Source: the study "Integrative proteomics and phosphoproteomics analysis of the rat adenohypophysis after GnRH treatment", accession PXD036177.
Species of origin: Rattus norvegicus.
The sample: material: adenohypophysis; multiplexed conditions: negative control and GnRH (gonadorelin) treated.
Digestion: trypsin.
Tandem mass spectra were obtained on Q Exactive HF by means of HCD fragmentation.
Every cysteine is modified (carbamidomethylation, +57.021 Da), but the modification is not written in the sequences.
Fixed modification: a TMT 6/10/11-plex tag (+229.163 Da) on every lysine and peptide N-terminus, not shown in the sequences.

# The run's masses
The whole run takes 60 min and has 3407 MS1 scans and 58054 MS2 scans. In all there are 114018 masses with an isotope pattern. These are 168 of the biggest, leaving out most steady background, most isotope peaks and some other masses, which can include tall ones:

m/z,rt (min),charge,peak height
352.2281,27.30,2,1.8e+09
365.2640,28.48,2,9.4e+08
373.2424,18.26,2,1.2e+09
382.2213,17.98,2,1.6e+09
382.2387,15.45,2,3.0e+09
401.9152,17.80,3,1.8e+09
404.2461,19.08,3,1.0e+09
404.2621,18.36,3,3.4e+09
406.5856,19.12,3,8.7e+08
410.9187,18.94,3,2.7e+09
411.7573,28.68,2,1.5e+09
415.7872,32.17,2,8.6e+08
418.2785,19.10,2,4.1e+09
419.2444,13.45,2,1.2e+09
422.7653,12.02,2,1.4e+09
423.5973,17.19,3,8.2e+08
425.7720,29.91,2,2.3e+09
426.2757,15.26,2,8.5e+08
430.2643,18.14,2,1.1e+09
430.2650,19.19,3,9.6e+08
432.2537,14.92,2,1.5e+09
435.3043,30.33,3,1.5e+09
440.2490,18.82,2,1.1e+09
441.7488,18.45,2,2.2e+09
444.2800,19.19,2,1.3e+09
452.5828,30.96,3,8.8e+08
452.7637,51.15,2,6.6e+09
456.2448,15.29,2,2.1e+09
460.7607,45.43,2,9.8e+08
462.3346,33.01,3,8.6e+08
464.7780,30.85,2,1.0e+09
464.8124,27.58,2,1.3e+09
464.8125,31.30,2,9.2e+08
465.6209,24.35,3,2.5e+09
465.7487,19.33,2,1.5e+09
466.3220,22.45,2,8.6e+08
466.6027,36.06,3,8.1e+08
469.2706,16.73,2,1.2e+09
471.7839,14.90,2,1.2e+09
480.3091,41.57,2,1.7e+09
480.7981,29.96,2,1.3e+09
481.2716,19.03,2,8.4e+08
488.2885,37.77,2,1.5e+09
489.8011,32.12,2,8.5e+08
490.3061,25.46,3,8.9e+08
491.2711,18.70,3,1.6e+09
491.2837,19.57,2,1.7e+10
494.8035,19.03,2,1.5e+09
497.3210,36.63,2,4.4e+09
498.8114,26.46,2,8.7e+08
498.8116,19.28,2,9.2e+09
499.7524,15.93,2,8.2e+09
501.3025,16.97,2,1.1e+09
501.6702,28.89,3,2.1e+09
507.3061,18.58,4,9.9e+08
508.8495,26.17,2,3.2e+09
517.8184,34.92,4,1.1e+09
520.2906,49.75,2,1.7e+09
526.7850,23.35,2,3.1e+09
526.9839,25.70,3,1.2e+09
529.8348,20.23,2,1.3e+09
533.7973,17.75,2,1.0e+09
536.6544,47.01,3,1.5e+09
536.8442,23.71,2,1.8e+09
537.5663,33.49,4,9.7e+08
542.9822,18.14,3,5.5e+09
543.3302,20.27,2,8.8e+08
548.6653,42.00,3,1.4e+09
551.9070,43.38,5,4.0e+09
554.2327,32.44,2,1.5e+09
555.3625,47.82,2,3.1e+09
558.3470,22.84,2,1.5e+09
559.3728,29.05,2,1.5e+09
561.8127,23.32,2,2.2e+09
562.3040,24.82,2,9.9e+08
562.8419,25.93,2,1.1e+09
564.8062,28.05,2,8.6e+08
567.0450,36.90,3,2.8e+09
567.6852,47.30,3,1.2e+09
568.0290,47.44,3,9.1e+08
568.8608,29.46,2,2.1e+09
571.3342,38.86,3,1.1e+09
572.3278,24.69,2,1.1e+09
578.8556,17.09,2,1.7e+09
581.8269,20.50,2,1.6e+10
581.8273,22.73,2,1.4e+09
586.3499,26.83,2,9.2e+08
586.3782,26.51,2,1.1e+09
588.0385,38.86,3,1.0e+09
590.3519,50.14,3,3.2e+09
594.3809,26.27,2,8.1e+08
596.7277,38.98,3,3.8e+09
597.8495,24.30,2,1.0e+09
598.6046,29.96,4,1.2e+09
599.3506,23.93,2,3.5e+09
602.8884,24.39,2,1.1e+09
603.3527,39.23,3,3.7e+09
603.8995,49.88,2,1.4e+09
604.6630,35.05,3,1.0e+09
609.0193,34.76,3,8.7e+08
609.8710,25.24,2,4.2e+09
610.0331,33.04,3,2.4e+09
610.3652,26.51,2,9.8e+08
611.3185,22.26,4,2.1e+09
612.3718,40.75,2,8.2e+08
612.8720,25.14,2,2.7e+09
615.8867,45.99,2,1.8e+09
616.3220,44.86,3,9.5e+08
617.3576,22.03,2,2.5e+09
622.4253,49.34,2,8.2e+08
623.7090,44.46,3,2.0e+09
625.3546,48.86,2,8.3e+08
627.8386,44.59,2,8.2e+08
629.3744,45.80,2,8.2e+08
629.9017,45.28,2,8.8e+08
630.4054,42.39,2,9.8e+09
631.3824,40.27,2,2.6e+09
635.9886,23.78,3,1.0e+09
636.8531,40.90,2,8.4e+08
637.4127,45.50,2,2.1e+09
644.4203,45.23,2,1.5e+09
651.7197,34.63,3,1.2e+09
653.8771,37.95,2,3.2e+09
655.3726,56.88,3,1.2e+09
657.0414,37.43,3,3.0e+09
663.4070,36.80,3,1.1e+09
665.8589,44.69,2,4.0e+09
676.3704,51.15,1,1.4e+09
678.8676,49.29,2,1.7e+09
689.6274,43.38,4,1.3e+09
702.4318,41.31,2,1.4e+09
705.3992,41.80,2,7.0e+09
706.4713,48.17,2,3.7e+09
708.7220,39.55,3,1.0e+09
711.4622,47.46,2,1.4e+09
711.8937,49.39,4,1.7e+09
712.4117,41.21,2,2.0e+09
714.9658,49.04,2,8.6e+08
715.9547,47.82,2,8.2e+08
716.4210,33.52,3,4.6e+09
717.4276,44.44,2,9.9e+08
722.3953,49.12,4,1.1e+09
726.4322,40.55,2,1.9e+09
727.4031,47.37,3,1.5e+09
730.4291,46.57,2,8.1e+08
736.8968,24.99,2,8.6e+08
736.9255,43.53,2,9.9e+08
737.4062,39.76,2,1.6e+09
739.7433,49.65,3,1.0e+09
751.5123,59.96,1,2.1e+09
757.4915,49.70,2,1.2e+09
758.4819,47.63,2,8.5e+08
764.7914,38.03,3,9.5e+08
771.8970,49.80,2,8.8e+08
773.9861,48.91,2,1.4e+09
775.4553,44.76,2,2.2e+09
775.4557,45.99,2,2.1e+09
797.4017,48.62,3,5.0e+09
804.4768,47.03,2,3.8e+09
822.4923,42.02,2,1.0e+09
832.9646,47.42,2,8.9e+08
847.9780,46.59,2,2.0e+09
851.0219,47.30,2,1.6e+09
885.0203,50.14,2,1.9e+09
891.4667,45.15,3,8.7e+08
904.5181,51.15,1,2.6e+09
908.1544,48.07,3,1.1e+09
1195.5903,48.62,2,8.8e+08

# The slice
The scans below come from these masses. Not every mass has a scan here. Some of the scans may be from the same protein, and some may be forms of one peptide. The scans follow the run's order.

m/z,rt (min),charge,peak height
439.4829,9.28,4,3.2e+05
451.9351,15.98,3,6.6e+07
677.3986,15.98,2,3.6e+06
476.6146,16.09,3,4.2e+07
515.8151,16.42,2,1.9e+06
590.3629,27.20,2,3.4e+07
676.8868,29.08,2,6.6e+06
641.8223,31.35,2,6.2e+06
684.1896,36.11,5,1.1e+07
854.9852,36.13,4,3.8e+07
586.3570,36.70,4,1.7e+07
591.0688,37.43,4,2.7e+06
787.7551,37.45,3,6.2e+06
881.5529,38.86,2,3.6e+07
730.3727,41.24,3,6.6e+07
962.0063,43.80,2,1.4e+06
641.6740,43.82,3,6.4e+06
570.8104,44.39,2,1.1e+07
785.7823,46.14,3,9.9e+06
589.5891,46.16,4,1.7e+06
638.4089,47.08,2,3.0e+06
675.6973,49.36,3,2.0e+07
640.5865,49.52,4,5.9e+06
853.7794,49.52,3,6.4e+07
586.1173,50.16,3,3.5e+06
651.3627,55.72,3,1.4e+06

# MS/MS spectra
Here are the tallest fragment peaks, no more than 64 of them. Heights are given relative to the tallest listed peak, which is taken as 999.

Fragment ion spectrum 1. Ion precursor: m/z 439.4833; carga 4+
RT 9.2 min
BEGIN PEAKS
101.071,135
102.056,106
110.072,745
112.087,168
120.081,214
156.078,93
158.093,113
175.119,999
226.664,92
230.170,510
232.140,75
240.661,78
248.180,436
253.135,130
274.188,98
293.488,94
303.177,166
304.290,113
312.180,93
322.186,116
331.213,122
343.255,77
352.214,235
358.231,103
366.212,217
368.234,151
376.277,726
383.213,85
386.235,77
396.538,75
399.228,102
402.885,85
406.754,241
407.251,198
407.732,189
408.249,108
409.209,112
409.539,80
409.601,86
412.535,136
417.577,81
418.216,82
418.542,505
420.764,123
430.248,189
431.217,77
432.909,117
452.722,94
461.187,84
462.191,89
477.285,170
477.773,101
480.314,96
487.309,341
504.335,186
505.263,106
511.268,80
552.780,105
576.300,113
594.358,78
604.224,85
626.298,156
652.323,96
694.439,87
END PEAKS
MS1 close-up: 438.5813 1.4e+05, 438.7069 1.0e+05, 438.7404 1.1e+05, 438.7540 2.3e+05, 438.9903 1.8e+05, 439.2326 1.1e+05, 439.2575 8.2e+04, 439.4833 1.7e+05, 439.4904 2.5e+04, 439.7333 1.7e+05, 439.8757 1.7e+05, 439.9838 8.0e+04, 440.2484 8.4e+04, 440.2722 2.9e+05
Ion assignments: 376.277 is y1 | 504.335 is y2 | 343.255 is b1 | 480.314 is b2 | 240.661 is b2++ | 594.358 is b3 | 366.212 is b4++ | 293.488 is b5+++ | 552.780 is b7++ | 626.298 is b8++ | 487.309 is y2-NH3 | 431.217 is b5-NH3++ | 101.071 is Q immonium | 102.056 is E immonium | 110.072 is H immonium | 230.170 is cleaved tag
Peptide: IHNHM(ox)PEM(ox)QK (prob. 0.99)

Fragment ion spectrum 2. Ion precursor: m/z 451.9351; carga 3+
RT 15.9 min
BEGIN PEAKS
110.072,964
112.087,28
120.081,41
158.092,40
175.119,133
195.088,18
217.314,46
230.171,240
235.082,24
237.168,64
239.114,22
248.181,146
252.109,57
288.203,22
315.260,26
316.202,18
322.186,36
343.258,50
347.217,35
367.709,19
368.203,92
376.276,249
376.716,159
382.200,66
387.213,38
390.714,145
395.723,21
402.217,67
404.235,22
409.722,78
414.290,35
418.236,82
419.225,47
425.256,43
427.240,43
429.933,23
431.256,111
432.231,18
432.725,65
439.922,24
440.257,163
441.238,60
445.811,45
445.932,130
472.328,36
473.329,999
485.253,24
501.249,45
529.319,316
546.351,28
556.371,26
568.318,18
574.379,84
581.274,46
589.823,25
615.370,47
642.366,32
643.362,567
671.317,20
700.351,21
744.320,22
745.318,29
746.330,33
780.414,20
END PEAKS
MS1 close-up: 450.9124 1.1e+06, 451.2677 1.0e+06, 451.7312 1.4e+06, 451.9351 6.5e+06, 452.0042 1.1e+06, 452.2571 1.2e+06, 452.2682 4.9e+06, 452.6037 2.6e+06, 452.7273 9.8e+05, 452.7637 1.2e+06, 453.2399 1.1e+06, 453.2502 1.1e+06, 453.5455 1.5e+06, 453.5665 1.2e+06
Ion assignments: 376.276 is y1 | 473.329 is y2 | 237.168 is y2++ | 574.379 is y3 | 343.258 is b1 | 414.290 is b2 | 529.319 is b3 | 643.362 is b4 | 780.414 is b5 | 390.714 is b5++ | 441.238 is b6++ | 556.371 is y3-H2O | 347.217 is y4-H2O++ | 404.235 is y5-H2O++ | 382.200 is b5-NH3++ | 432.231 is b6-H2O++ | 432.725 is b6-NH3++ | 315.260 is a1 | 615.370 is a4 | 445.932 is precursor-H2O+++ | 239.114 is internal-HT | 252.109 is internal-NH | 110.072 is H immonium | 230.171 is cleaved tag
Peptide: IADNHTPK (prob. 0.99)

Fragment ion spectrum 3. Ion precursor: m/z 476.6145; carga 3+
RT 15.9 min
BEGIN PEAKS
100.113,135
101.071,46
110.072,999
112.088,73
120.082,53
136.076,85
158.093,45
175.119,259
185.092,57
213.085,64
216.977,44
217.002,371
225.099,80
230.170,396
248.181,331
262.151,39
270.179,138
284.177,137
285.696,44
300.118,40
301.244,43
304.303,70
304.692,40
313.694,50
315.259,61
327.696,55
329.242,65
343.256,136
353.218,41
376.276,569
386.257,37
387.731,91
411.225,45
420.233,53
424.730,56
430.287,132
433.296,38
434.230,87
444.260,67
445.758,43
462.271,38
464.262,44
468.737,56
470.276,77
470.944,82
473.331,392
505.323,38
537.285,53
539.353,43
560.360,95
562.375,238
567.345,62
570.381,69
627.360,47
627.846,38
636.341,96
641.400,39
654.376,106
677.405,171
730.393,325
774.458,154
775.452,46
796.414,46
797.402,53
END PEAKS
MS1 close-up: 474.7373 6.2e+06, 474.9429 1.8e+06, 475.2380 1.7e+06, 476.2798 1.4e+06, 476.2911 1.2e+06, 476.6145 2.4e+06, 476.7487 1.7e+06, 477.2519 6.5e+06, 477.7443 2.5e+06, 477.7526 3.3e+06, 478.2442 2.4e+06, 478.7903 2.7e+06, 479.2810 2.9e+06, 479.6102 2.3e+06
Ion assignments: 376.276 is y1 | 562.375 is y3 | 677.405 is y4 | 774.458 is y5 | 387.731 is y5++ | 329.242 is b1 | 430.287 is b2 | 567.345 is b3 | 284.177 is b3++ | 654.376 is b4 | 327.696 is b4++ | 424.730 is b6-H2O++ | 301.244 is a1 | 539.353 is a3 | 470.944 is precursor-NH3+++ | 300.118 is internal-SPD | 110.072 is H immonium | 230.170 is cleaved tag
Peptide: VTHSPDSVK (prob. 0.99)

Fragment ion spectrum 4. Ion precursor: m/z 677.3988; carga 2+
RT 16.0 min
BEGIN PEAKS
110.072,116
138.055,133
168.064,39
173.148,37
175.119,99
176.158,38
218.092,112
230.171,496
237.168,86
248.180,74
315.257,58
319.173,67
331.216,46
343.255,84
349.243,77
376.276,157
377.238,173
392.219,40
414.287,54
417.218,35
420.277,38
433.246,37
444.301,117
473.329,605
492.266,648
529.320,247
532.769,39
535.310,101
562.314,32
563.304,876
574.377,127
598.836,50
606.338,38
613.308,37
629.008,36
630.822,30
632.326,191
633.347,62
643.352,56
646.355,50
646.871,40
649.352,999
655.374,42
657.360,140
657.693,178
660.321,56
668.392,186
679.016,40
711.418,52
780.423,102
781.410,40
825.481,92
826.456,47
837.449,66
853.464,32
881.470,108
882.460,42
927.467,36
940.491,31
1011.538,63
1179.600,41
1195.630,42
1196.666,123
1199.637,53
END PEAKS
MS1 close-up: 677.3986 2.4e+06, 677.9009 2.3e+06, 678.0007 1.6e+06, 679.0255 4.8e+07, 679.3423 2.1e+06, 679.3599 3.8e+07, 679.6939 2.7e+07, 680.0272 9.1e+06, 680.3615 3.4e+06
The same neutral mass as scan 2, in a different charge state and at about the same time. Recurring here: scan 2's b1, b2, b3, b5, y1, y2 and y3.
Ion assignments: 376.276 is y1 | 473.329 is y2 | 574.377 is y3 | 825.481 is y5 | 1011.538 is y7 | 343.255 is b1 | 414.287 is b2 | 529.320 is b3 | 780.423 is b5 | 881.470 is b6 | 315.257 is a1 | 668.392 is precursor-H2O++ | 110.072 is H immonium | 230.171 is cleaved tag
Peptide: IADNHTPK (prob. 0.99)

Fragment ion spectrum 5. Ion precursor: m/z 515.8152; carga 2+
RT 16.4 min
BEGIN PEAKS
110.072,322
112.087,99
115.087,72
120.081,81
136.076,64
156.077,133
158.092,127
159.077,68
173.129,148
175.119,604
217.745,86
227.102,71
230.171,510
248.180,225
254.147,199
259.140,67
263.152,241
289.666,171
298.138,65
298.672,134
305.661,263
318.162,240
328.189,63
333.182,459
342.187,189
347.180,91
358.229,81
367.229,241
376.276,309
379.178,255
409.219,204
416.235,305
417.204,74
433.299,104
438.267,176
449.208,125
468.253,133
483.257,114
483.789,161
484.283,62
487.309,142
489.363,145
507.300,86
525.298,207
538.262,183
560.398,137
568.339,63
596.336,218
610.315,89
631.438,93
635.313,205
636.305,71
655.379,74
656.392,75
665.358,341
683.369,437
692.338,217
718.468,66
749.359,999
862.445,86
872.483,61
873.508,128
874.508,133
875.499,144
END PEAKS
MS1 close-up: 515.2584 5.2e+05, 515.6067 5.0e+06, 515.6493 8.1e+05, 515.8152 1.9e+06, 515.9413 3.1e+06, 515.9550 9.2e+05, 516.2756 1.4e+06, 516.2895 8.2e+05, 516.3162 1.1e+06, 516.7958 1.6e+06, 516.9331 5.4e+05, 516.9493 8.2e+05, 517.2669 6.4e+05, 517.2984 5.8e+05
Ion assignments: 175.119 is y1 | 358.229 is b1 | 656.392 is b4 | 158.092 is y1-NH3 | 259.140 is y2-NH3 | 655.379 is y6-H2O | 507.300 is precursor-NH3++ | 112.087 is R-NH3 immonium | 230.171 is cleaved tag
Peptide: QIQGVTR (prob. 0.40)
Apparently also in the isolation window: HASASIGGPEAYR/3 at m/z 515.61, with 409.219 is y3 | 438.267 is b2 | 525.298 is b3 | 538.262 is y4 | 596.336 is b4 | 635.313 is y5 | 683.369 is b5 | 692.338 is y6 | 749.359 is y7 | 862.445 is y8

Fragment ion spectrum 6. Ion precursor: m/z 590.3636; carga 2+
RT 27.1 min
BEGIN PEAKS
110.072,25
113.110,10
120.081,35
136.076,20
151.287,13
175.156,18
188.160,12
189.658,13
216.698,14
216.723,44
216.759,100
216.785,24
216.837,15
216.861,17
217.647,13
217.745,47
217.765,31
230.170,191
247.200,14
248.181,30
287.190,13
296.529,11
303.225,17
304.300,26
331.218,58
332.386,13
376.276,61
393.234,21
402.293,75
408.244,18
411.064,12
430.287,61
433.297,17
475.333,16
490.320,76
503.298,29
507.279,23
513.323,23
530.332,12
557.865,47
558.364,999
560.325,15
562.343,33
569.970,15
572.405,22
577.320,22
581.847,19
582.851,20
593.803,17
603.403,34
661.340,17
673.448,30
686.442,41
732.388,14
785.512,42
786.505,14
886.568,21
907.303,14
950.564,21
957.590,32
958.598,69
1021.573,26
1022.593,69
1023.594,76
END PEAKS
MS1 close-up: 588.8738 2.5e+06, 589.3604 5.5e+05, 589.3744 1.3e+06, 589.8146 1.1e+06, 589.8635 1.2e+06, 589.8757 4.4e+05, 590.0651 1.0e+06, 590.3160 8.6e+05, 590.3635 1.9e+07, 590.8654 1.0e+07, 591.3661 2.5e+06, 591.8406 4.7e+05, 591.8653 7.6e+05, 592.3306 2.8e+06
Ion assignments: 376.276 is y1 | 433.297 is y2 | 490.320 is y3 | 603.403 is y4 | 331.218 is b1 | 430.287 is b2 | 577.320 is b3 | 686.442 is y5-CH4SO | 785.512 is y6-CH4SO | 513.323 is b3-CH4SO | 303.225 is a1 | 402.293 is a2 | 558.364 is precursor-CH4SO++ | 581.847 is precursor-NH3++ | 230.170 is cleaved tag
Peptide: TVM(ox)IGGK (prob. 0.90)

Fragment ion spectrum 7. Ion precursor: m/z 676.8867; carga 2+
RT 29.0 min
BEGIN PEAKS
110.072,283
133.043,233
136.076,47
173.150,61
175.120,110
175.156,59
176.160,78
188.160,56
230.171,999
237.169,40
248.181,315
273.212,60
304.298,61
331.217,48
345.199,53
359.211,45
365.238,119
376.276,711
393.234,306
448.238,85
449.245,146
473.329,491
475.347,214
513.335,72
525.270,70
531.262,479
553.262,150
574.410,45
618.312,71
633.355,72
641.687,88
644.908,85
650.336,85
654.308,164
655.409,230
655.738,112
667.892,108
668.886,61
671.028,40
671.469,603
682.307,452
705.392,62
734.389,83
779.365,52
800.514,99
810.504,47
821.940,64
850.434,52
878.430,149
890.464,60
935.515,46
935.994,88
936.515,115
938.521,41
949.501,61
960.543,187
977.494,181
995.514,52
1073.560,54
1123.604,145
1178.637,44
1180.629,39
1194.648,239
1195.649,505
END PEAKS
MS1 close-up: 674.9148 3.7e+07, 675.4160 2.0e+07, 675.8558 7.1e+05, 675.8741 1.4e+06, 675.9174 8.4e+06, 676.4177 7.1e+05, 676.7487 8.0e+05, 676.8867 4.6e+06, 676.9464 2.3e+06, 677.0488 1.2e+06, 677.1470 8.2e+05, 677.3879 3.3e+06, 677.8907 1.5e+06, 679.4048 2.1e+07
Ion assignments: 376.276 is y1 | 475.347 is y2 | 574.410 is y3 | 671.469 is y4 | 800.514 is y5 | 960.543 is y6 | 393.234 is b1 | 553.262 is b2 | 682.307 is b3 | 779.365 is b4 | 878.430 is b5 | 977.494 is b6 | 365.238 is a1 | 525.270 is a2 | 654.308 is a3 | 850.434 is a5 | 949.501 is a6 | 667.892 is precursor-H2O++ | 133.043 is C(cam) immonium | 136.076 is Y immonium | 230.171 is cleaved tag
Peptide: YCEPVVK (prob. 0.99)

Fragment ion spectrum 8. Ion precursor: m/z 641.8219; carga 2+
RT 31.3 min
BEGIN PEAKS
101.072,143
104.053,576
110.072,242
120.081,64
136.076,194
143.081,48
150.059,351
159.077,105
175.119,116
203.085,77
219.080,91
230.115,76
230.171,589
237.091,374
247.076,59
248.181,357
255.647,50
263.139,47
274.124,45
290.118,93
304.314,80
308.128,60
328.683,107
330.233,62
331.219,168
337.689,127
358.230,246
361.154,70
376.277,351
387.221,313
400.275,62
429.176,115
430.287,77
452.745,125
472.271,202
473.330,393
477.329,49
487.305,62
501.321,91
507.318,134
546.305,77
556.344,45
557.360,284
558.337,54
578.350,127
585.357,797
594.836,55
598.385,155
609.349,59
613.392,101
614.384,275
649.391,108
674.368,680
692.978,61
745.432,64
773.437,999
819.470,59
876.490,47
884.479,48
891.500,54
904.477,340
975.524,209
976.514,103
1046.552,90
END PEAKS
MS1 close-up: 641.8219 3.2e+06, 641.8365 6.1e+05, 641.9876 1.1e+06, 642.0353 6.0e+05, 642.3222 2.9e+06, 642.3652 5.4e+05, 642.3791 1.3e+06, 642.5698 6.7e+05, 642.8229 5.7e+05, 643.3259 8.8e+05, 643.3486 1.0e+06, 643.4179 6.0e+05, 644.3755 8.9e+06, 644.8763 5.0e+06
Ion assignments: 150.059 is y1 | 237.091 is y2 | 308.128 is y3 | 358.230 is b1 | 546.305 is b3 | 674.368 is b4 | 773.437 is b5 | 904.477 is b6 | 975.524 is b7 | 1046.552 is b8 | 219.080 is y2-H2O | 290.118 is y3-H2O | 361.154 is y4-H2O | 330.233 is a1 | 230.115 is internal-AAS | 274.124 is internal-MAA | 101.072 is Q immonium | 104.053 is M immonium | 230.171 is cleaved tag
Peptide: QSTQVMAASM (prob. 0.99)

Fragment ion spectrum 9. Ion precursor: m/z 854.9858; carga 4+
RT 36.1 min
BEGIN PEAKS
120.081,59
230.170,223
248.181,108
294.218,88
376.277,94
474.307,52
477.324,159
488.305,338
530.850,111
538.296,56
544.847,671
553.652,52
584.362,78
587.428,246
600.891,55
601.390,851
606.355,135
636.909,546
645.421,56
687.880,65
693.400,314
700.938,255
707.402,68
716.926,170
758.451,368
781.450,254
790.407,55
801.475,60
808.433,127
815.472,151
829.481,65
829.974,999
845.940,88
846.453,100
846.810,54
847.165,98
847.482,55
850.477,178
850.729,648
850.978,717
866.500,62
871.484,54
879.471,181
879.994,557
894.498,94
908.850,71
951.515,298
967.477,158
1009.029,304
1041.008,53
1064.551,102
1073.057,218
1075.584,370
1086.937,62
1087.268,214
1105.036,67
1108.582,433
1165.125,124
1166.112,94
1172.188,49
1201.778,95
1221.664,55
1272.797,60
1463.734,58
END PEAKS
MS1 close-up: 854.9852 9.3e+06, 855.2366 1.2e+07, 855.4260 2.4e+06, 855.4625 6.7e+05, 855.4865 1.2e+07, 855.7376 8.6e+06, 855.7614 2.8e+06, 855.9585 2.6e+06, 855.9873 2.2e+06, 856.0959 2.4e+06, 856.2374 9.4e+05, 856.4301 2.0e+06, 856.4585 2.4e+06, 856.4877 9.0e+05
Ion assignments: 376.277 is y1 | 477.324 is y2 | 693.400 is y4 | 808.433 is y5 | 879.471 is y6 | 1075.584 is y8 | 538.296 is y8++ | 716.926 is y9++ | 781.450 is y10++ | 829.974 is y11++ | 553.652 is y11+++ | 894.498 is y12++ | 951.515 is y13++ | 1009.029 is y14++ | 1073.057 is y15++ | 1108.582 is y16++ | 1165.125 is y17++ | 1221.664 is y18++ | 587.428 is b1 | 294.218 is b1++ | 488.305 is b4++ | 544.847 is b5++ | 1201.778 is b6 | 601.390 is b6++ | 636.909 is b7++ | 700.938 is b8++ | 758.451 is b9++ | 815.472 is b10++ | 879.994 is b11++ | 908.850 is b18+++ | 1064.551 is y15-NH3++ | 871.484 is b11-NH3++ | 850.477 is precursor-H2O++++ | 850.729 is precursor-NH3++++ | 584.362 is internal-PEK | 230.170 is cleaved tag | 850.978 is precursor-NH3++++ iso1
Peptide: KPYQLIAQDNEPEKPVADSETK (prob. 0.99)

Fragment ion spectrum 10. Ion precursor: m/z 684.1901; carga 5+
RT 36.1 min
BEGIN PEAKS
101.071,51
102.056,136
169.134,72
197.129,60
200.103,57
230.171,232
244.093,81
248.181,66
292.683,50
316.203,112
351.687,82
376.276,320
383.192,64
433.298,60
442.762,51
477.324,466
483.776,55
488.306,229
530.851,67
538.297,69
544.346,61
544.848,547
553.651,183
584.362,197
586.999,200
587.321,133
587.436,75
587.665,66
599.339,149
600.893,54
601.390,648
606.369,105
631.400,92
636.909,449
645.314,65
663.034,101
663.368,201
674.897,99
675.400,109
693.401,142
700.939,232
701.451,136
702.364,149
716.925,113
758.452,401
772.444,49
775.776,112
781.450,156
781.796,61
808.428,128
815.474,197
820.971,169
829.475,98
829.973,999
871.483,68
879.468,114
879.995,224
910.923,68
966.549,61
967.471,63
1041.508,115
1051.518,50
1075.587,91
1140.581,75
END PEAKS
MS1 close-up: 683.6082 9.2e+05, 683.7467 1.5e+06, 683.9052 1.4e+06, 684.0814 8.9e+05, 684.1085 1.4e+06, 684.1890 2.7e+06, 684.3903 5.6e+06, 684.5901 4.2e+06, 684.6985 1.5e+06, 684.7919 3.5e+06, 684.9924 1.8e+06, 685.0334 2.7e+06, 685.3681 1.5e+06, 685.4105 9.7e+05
The same neutral mass as scan 9, at another charge and at about the same time. The peaks in common include scan 9's y5, y6, y8, y8++, y9++, y10++, y11++ and y11+++.
Ion assignments: 376.276 is y1 | 477.324 is y2 | 606.369 is y3 | 693.401 is y4 | 808.428 is y5 | 879.468 is y6 | 1075.587 is y8 | 538.297 is y8++ | 716.925 is y9++ | 781.450 is y10++ | 829.973 is y11++ | 553.651 is y11+++ | 488.306 is b4++ | 544.848 is b5++ | 601.390 is b6++ | 636.909 is b7++ | 700.939 is b8++ | 758.452 is b9++ | 815.474 is b10++ | 879.995 is b11++ | 772.444 is y10-H2O++ | 820.971 is y11-H2O++ | 871.483 is b11-NH3++ | 169.134 is internal-PV-CO | 197.129 is internal-PV | 200.103 is internal-AQ | 244.093 is internal-QD | 383.192 is internal-PVAD | 584.362 is internal-PEK | 101.071 is Q immonium | 102.056 is E immonium | 230.171 is cleaved tag
Peptide: KPYQLIAQDNEPEKPVADSETK (prob. 0.99)

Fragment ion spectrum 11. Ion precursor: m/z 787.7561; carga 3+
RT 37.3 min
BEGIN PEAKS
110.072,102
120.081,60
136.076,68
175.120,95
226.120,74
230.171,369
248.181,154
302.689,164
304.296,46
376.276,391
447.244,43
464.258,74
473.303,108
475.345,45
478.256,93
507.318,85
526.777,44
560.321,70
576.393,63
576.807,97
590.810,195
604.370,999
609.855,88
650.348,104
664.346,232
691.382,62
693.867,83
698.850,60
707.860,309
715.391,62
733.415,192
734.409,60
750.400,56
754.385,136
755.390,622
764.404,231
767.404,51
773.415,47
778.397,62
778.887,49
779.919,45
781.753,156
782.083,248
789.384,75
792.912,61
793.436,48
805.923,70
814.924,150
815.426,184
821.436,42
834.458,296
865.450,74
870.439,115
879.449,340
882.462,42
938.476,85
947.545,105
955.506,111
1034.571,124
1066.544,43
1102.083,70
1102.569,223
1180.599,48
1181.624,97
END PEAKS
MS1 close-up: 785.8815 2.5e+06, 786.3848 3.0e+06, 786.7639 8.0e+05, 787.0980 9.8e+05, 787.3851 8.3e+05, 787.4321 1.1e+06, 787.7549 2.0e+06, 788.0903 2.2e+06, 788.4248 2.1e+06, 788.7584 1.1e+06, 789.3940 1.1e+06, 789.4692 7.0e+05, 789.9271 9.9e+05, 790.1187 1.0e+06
Ion assignments: 376.276 is y1 | 507.318 is y2 | 604.370 is y3 | 302.689 is y3++ | 733.415 is y4 | 834.458 is y5 | 947.545 is y6 | 1034.571 is y7 | 473.303 is b2 | 955.506 is b6 | 478.256 is b6++ | 526.777 is b7++ | 1180.599 is b8 | 590.810 is b8++ | 664.346 is b9++ | 707.860 is b10++ | 764.404 is b11++ | 814.924 is b12++ | 879.449 is b13++ | 715.391 is y4-H2O | 938.476 is b6-NH3 | 698.850 is b10-H2O++ | 755.390 is b11-H2O++ | 805.923 is b12-H2O++ | 870.439 is b13-H2O++ | 781.753 is precursor-H2O+++ | 782.083 is precursor-NH3+++ | 226.120 is internal-QP | 120.081 is F immonium | 230.171 is cleaved tag | 815.426 is b12++ iso1
Peptide: SRPPCQPQFSLTEPMK (prob. 0.99)

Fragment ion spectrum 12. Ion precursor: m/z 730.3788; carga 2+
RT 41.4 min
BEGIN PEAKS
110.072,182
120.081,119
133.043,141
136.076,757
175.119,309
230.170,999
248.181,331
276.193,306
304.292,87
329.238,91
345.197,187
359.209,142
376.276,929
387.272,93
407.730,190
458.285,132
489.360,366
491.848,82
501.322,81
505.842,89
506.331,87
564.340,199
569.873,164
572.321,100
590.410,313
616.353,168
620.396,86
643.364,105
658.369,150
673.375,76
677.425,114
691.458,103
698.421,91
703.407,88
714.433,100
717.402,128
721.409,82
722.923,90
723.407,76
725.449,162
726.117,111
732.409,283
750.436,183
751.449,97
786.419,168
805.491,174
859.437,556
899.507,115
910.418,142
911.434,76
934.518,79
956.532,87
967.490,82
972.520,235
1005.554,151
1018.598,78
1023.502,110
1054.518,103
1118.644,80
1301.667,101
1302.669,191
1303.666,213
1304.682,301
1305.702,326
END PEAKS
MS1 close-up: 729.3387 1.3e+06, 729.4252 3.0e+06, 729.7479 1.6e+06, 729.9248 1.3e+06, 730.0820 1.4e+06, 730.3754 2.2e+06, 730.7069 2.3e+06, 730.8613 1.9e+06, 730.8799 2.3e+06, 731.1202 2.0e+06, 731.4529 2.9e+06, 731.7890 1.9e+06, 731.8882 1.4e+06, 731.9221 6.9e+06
Ion assignments: 175.119 is y1 | 359.209 is b1 | 910.418 is b5 | 1023.502 is b6 | 136.076 is Y immonium | 230.170 is cleaved tag
Peptide: EQYMELVYR (prob. 0.90)

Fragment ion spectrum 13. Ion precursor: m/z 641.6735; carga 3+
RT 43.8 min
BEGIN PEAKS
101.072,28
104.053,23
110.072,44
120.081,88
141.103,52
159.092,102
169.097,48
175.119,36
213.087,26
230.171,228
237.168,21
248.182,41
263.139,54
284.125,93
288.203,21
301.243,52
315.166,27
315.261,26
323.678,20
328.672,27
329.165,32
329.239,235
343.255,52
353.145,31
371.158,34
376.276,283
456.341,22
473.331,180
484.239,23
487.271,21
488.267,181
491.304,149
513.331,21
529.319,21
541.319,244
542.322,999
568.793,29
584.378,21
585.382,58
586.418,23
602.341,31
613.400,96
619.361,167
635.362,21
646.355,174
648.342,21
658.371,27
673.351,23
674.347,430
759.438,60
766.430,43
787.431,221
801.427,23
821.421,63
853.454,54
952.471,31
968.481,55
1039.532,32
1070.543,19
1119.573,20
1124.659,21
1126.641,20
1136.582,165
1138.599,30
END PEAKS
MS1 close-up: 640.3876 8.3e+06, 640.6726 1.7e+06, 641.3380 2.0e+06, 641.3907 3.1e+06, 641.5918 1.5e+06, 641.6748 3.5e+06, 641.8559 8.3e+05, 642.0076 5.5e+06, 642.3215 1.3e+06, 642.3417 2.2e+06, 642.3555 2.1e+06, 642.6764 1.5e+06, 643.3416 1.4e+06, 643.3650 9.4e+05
Ion assignments: 376.276 is y1 | 491.304 is y2 | 619.361 is y3 | 766.430 is y4 | 968.481 is y6 | 1039.532 is y7 | 1136.582 is y8 | 568.793 is y8++ | 488.267 is b3 | 674.347 is b4 | 787.431 is b5 | 1070.543 is b8 | 602.341 is y3-NH3 | 646.355 is a4 | 759.438 is a5 | 284.125 is internal-PAD | 371.158 is internal-PADS | 101.072 is Q immonium | 120.081 is F immonium | 159.092 is W immonium | 230.171 is cleaved tag
Peptide: GSNWIPADSFQDK (prob. 0.99)

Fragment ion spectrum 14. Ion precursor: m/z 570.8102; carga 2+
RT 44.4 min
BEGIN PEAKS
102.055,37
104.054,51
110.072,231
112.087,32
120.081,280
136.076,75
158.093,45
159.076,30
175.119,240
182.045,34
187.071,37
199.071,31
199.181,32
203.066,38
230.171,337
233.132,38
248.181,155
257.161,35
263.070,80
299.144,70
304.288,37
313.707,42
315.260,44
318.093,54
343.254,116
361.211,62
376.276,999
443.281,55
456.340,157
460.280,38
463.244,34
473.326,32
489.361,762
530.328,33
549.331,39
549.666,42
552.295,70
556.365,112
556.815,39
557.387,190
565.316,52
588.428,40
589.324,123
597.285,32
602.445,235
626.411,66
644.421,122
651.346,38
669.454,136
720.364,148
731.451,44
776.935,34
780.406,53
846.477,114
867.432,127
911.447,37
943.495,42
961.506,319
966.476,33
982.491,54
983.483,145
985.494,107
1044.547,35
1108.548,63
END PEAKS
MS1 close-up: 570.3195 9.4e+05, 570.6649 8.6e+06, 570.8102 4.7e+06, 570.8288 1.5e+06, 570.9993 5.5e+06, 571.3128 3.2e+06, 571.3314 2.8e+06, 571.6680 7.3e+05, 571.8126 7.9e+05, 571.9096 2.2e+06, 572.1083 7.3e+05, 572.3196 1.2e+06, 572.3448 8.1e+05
Ion assignments: 175.119 is y1 | 552.295 is y4 | 780.406 is y6 | 361.211 is b1 | 460.280 is b2 | 589.324 is b3 | 720.364 is b4 | 867.432 is b5 | 158.093 is y1-NH3 | 257.161 is y2-NH3 | 102.055 is E immonium | 104.054 is M immonium | 112.087 is R-NH3 immonium | 120.081 is F immonium | 230.171 is cleaved tag
Peptide: MVEMFVR (prob. 0.99)

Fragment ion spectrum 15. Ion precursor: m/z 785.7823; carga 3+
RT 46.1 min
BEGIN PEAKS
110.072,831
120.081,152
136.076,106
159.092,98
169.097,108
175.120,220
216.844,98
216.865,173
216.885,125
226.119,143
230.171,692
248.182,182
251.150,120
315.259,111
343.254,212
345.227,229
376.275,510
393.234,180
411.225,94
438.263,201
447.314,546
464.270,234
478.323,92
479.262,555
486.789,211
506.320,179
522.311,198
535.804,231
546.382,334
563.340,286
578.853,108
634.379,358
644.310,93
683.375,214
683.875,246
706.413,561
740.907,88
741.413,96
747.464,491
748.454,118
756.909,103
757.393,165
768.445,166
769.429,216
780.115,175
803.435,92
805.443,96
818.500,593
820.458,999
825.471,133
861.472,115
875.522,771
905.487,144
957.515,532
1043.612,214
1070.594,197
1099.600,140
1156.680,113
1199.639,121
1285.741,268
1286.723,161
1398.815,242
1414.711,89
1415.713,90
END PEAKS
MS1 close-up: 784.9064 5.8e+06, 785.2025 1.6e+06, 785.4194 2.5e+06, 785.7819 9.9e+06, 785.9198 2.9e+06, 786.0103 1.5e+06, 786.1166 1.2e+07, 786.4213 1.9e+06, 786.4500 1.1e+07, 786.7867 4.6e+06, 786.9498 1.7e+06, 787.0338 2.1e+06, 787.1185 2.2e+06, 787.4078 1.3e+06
Ion assignments: 376.275 is y1 | 447.314 is y2 | 546.382 is y3 | 706.413 is y4 | 820.458 is y5 | 957.515 is y6 | 479.262 is y6++ | 1070.594 is y7 | 535.804 is y7++ | 1199.639 is y8 | 740.907 is y11++ | 769.429 is y12++ | 861.472 is y14++ | 393.234 is b1 | 464.270 is b2 | 563.340 is b3 | 634.379 is b4 | 747.464 is b5 | 818.500 is b6 | 875.522 is b7 | 1043.612 is b9 | 1156.680 is b10 | 1285.741 is b11 | 1398.815 is b12 | 768.445 is b13++ | 825.471 is b14++ | 905.487 is b15++ | 803.435 is y5-NH3 | 683.375 is y10-H2O++ | 683.875 is y10-NH3++ | 780.115 is precursor-NH3+++ | 169.097 is internal-PA | 226.119 is internal-AGP | 251.150 is internal-LH | 411.225 is internal-PALE | 110.072 is H immonium | 136.076 is Y immonium | 230.171 is cleaved tag | 741.413 is y11++ iso1
Peptide: YAVALAGPALELHNCVAK (prob. 0.99)

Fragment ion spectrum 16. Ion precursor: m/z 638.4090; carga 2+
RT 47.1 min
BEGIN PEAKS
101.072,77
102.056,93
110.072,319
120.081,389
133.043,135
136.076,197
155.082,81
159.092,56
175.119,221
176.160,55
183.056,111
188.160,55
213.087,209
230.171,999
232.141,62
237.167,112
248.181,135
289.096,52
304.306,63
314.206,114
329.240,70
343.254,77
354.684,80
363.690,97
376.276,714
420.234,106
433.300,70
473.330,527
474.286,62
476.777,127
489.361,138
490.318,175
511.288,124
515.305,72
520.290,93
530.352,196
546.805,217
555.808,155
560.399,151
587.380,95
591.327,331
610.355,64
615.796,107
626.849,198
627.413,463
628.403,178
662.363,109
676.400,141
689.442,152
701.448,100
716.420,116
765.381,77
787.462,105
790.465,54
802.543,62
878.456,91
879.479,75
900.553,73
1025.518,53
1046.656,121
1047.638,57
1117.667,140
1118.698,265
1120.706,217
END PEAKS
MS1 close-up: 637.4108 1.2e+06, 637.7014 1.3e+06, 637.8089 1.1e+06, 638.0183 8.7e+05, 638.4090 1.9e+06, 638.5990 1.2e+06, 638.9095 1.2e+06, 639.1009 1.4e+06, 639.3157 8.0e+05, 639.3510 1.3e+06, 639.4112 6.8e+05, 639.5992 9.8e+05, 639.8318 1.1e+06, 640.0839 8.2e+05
Ion assignments: 376.276 is y1 | 489.361 is y2 | 560.399 is y3 | 689.442 is y4 | 474.286 is b2 | 587.380 is b3 | 716.420 is b4 | 787.462 is b5 | 900.553 is b6 | 102.056 is E immonium | 120.081 is F immonium | 230.171 is cleaved tag
Peptide: PFIEALK (prob. 0.60)

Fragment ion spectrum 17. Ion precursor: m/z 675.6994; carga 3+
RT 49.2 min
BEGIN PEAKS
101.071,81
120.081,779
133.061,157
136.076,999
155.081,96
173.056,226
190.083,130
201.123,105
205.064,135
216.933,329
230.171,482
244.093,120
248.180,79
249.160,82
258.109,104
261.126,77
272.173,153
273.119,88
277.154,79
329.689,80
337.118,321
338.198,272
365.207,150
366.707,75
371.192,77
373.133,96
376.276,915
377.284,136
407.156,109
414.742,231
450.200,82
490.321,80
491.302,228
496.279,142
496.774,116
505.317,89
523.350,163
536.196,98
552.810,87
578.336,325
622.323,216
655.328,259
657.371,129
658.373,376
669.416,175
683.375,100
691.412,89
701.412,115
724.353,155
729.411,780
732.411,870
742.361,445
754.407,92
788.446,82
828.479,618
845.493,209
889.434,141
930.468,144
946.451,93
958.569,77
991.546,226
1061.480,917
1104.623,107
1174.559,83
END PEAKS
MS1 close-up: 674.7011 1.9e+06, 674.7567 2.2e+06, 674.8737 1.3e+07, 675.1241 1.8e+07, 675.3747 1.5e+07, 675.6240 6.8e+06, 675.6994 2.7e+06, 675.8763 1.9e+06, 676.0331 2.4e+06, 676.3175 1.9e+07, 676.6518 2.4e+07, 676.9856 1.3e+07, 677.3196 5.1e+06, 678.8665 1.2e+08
Ion assignments: 376.276 is y1 | 523.350 is y2 | 683.375 is y3 | 754.407 is y4 | 622.323 is b3 | 930.468 is b6 | 120.081 is F immonium | 230.171 is cleaved tag
Peptide: NMFPPNLVEACFK (prob. 0.50)

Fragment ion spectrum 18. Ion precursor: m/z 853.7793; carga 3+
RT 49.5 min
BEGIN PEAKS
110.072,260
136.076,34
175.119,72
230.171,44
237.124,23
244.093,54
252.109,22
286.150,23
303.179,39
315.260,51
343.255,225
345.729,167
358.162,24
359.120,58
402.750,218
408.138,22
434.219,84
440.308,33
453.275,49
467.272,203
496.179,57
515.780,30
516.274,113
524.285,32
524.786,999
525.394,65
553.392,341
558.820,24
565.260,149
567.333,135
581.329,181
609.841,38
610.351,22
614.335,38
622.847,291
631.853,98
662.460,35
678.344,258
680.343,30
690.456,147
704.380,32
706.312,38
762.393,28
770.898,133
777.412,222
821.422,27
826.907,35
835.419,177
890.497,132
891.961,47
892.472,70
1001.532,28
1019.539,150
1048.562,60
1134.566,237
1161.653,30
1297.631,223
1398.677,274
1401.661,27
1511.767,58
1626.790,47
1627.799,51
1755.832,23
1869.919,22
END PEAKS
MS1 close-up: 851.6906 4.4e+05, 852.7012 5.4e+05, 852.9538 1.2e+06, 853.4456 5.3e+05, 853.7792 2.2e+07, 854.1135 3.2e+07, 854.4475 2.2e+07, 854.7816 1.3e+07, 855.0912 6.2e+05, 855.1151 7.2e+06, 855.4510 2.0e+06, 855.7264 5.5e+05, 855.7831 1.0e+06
Ion assignments: 175.119 is y1 | 303.179 is y2 | 434.219 is y3 | 565.260 is y4 | 678.344 is y5 | 777.412 is y6 | 890.497 is y7 | 1019.539 is y8 | 1134.566 is y9 | 1297.631 is y10 | 1398.677 is y11 | 1511.767 is y12 | 1626.790 is y13 | 1755.832 is y14 | 343.255 is b1 | 440.308 is b2 | 553.392 is b3 | 690.456 is b4 | 345.729 is b4++ | 402.750 is b5++ | 467.272 is b6++ | 1048.562 is b7 | 524.786 is b7++ | 1161.653 is b8 | 581.329 is b8++ | 631.853 is b9++ | 770.898 is b11++ | 835.419 is b12++ | 891.961 is b13++ | 286.150 is y2-NH3 | 1001.532 is y8-H2O | 515.780 is b7-H2O++ | 516.274 is b7-NH3++ | 622.847 is b9-H2O++ | 704.380 is b10-H2O++ | 826.907 is b12-NH3++ | 315.260 is a1 | 525.394 is a3 | 662.460 is a4 | 244.093 is internal-NE | 252.109 is internal-HN | 358.162 is internal-EDI | 359.120 is internal-NED | 408.138 is internal-YDE | 496.179 is internal-HNED | 706.312 is internal-PIHNED | 110.072 is H immonium | 136.076 is Y immonium | 230.171 is cleaved tag | 1627.799 is y13 iso1
Peptide: IPIHNEDITYDELVLMMQR (prob. 0.99)

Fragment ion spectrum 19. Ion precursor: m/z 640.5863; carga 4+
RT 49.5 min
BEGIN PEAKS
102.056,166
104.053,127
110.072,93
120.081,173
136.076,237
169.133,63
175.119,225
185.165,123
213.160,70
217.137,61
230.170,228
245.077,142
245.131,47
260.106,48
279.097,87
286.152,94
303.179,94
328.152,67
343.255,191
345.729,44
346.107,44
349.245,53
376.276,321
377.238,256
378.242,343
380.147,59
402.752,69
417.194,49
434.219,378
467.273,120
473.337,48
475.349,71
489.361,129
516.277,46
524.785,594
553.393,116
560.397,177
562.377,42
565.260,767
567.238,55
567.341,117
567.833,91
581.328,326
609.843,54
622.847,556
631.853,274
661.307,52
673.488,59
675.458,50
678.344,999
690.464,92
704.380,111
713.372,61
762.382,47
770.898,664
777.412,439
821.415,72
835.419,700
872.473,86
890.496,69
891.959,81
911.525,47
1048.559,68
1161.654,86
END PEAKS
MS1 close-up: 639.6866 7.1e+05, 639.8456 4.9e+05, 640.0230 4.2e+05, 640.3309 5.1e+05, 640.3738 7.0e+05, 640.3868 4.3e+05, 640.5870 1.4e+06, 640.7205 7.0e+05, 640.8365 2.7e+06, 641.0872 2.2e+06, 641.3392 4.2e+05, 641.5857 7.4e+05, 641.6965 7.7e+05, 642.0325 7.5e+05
The same neutral mass as scan 18, at another charge and at about the same time. Recurring here: scan 18's b13++, y1, y2, y3, y4, y5, y6 and y7.
Ion assignments: 175.119 is y1 | 303.179 is y2 | 434.219 is y3 | 565.260 is y4 | 678.344 is y5 | 777.412 is y6 | 890.496 is y7 | 343.255 is b1 | 553.393 is b3 | 345.729 is b4++ | 402.752 is b5++ | 467.273 is b6++ | 1048.559 is b7 | 524.785 is b7++ | 1161.654 is b8 | 581.328 is b8++ | 631.853 is b9++ | 770.898 is b11++ | 835.419 is b12++ | 891.959 is b13++ | 286.152 is y2-NH3 | 417.194 is y3-NH3 | 516.277 is b7-NH3++ | 622.847 is b9-H2O++ | 704.380 is b10-H2O++ | 762.382 is b11-NH3++ | 185.165 is internal-LV-CO | 213.160 is internal-LV | 217.137 is internal-LM-CO | 245.077 is internal-ED | 245.131 is internal-LM | 260.106 is internal-MQ | 279.097 is internal-YD | 380.147 is internal-TYD | 102.056 is E immonium | 104.053 is M immonium | 110.072 is H immonium | 136.076 is Y immonium | 230.170 is cleaved tag
Peptide: IPIHNEDITYDELVLMMQR (prob. 0.99)

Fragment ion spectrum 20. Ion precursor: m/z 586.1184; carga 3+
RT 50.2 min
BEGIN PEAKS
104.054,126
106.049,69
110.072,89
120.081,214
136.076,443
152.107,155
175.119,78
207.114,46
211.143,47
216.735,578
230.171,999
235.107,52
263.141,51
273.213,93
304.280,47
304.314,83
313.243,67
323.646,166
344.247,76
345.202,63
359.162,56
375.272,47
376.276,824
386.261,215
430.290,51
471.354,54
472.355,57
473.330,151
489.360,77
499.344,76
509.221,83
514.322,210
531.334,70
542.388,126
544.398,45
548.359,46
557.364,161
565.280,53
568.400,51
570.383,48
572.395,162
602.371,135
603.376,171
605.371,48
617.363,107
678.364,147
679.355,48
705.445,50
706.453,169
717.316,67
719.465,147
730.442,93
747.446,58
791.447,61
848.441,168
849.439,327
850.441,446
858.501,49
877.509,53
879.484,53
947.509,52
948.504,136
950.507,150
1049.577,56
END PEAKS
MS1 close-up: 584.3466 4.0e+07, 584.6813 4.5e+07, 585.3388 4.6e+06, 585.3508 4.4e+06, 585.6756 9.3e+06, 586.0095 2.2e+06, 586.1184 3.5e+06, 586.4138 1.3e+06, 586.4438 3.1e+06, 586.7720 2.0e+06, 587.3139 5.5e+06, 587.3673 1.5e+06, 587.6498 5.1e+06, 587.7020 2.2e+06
Ion assignments: nothing assigned
Peptide: no peptide assigned

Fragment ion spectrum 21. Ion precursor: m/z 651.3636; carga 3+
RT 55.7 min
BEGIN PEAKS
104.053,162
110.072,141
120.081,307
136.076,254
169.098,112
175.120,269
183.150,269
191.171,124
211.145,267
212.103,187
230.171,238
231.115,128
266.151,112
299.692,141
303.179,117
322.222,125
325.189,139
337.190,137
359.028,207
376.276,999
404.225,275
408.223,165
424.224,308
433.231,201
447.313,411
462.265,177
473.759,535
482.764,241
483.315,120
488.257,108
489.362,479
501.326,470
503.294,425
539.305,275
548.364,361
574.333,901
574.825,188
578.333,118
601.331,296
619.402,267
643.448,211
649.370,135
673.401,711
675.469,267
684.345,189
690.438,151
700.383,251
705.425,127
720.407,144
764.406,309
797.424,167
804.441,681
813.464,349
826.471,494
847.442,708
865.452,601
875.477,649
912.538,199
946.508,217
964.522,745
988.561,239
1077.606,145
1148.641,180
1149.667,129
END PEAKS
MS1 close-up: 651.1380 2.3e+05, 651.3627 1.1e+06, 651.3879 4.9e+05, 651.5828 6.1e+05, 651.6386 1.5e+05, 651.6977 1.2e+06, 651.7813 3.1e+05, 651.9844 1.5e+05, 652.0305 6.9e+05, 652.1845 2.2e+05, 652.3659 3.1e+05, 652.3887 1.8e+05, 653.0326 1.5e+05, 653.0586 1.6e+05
Ion assignments: 175.120 is y1 | 303.179 is y2 | 404.225 is y3 | 503.294 is y4 | 574.333 is y5 | 673.401 is y6 | 804.441 is y7 | 875.477 is y8 | 988.561 is y9 | 488.257 is b2 | 764.406 is b4 | 865.452 is b5 | 964.522 is b6 | 1077.606 is b7 | 1148.641 is b8 | 847.442 is b5-H2O | 946.508 is b6-H2O | 231.115 is internal-MV | 104.053 is M immonium | 136.076 is Y immonium | 230.171 is cleaved tag
Peptide: EELYTVLAMVAVTQR (prob. 0.99)

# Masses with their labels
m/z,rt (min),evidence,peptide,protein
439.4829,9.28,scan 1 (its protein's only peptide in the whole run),IHNHM(ox)PEM(ox)QK,Oxa1l (rests on one peptide)
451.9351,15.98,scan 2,IADNHTPK,Sumo1
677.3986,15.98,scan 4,IADNHTPK,Sumo1
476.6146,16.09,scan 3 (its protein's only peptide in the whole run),VTHSPDSVK,Jmjd1c (rests on one peptide)
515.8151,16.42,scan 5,QIQGVTR (only a guess),"Nacad, if the peptide is right"
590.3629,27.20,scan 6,TVM(ox)IGGK,Pygb
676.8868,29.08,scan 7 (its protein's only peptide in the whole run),YCEPVVK,Orc5 (rests on one peptide)
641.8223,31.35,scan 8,QSTQVMAASM,Tfg
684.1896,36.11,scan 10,KPYQLIAQDNEPEKPVADSETK,Slc1a3
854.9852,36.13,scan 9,KPYQLIAQDNEPEKPVADSETK,Slc1a3
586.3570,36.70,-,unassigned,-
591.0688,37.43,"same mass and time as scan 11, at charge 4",SRPPCQPQFSLTEPMK,Babam1
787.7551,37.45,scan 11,SRPPCQPQFSLTEPMK,Babam1
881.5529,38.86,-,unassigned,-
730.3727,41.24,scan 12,EQYMELVYR,Polr1a
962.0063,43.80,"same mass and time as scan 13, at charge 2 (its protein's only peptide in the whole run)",GSNWIPADSFQDK,Manba (rests on one peptide)
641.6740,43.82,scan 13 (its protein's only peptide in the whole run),GSNWIPADSFQDK,Manba (rests on one peptide)
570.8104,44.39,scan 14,MVEMFVR,Babam1
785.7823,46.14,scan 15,YAVALAGPALELHNCVAK,Babam1
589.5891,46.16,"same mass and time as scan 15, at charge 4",YAVALAGPALELHNCVAK,Babam1
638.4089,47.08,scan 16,PFIEALK (uncertain),-
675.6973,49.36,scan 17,NMFPPNLVEACFK (only a guess),"Slc1a3 (or a close relative), if the peptide is right"
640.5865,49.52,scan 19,IPIHNEDITYDELVLMMQR,Tfg
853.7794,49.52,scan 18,IPIHNEDITYDELVLMMQR,Tfg
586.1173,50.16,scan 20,unassigned,-
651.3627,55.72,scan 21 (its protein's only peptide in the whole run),EELYTVLAMVAVTQR,Synrg (rests on one peptide)

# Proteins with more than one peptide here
- Scans 8, 18 and 19: 2 peptides of RCG52996, isoform CRA_a (Tfg, Q6AYR1). These scans cover residues 24-42 and 157-166 of its 398 residues.
- Scans 11, 14 and 15: 3 peptides of BRISC and BRCA1-A complex member 1 (Babam1, Q5XIJ6). These scans cover residues 132-138, 223-238 and 285-302 of its 334 residues.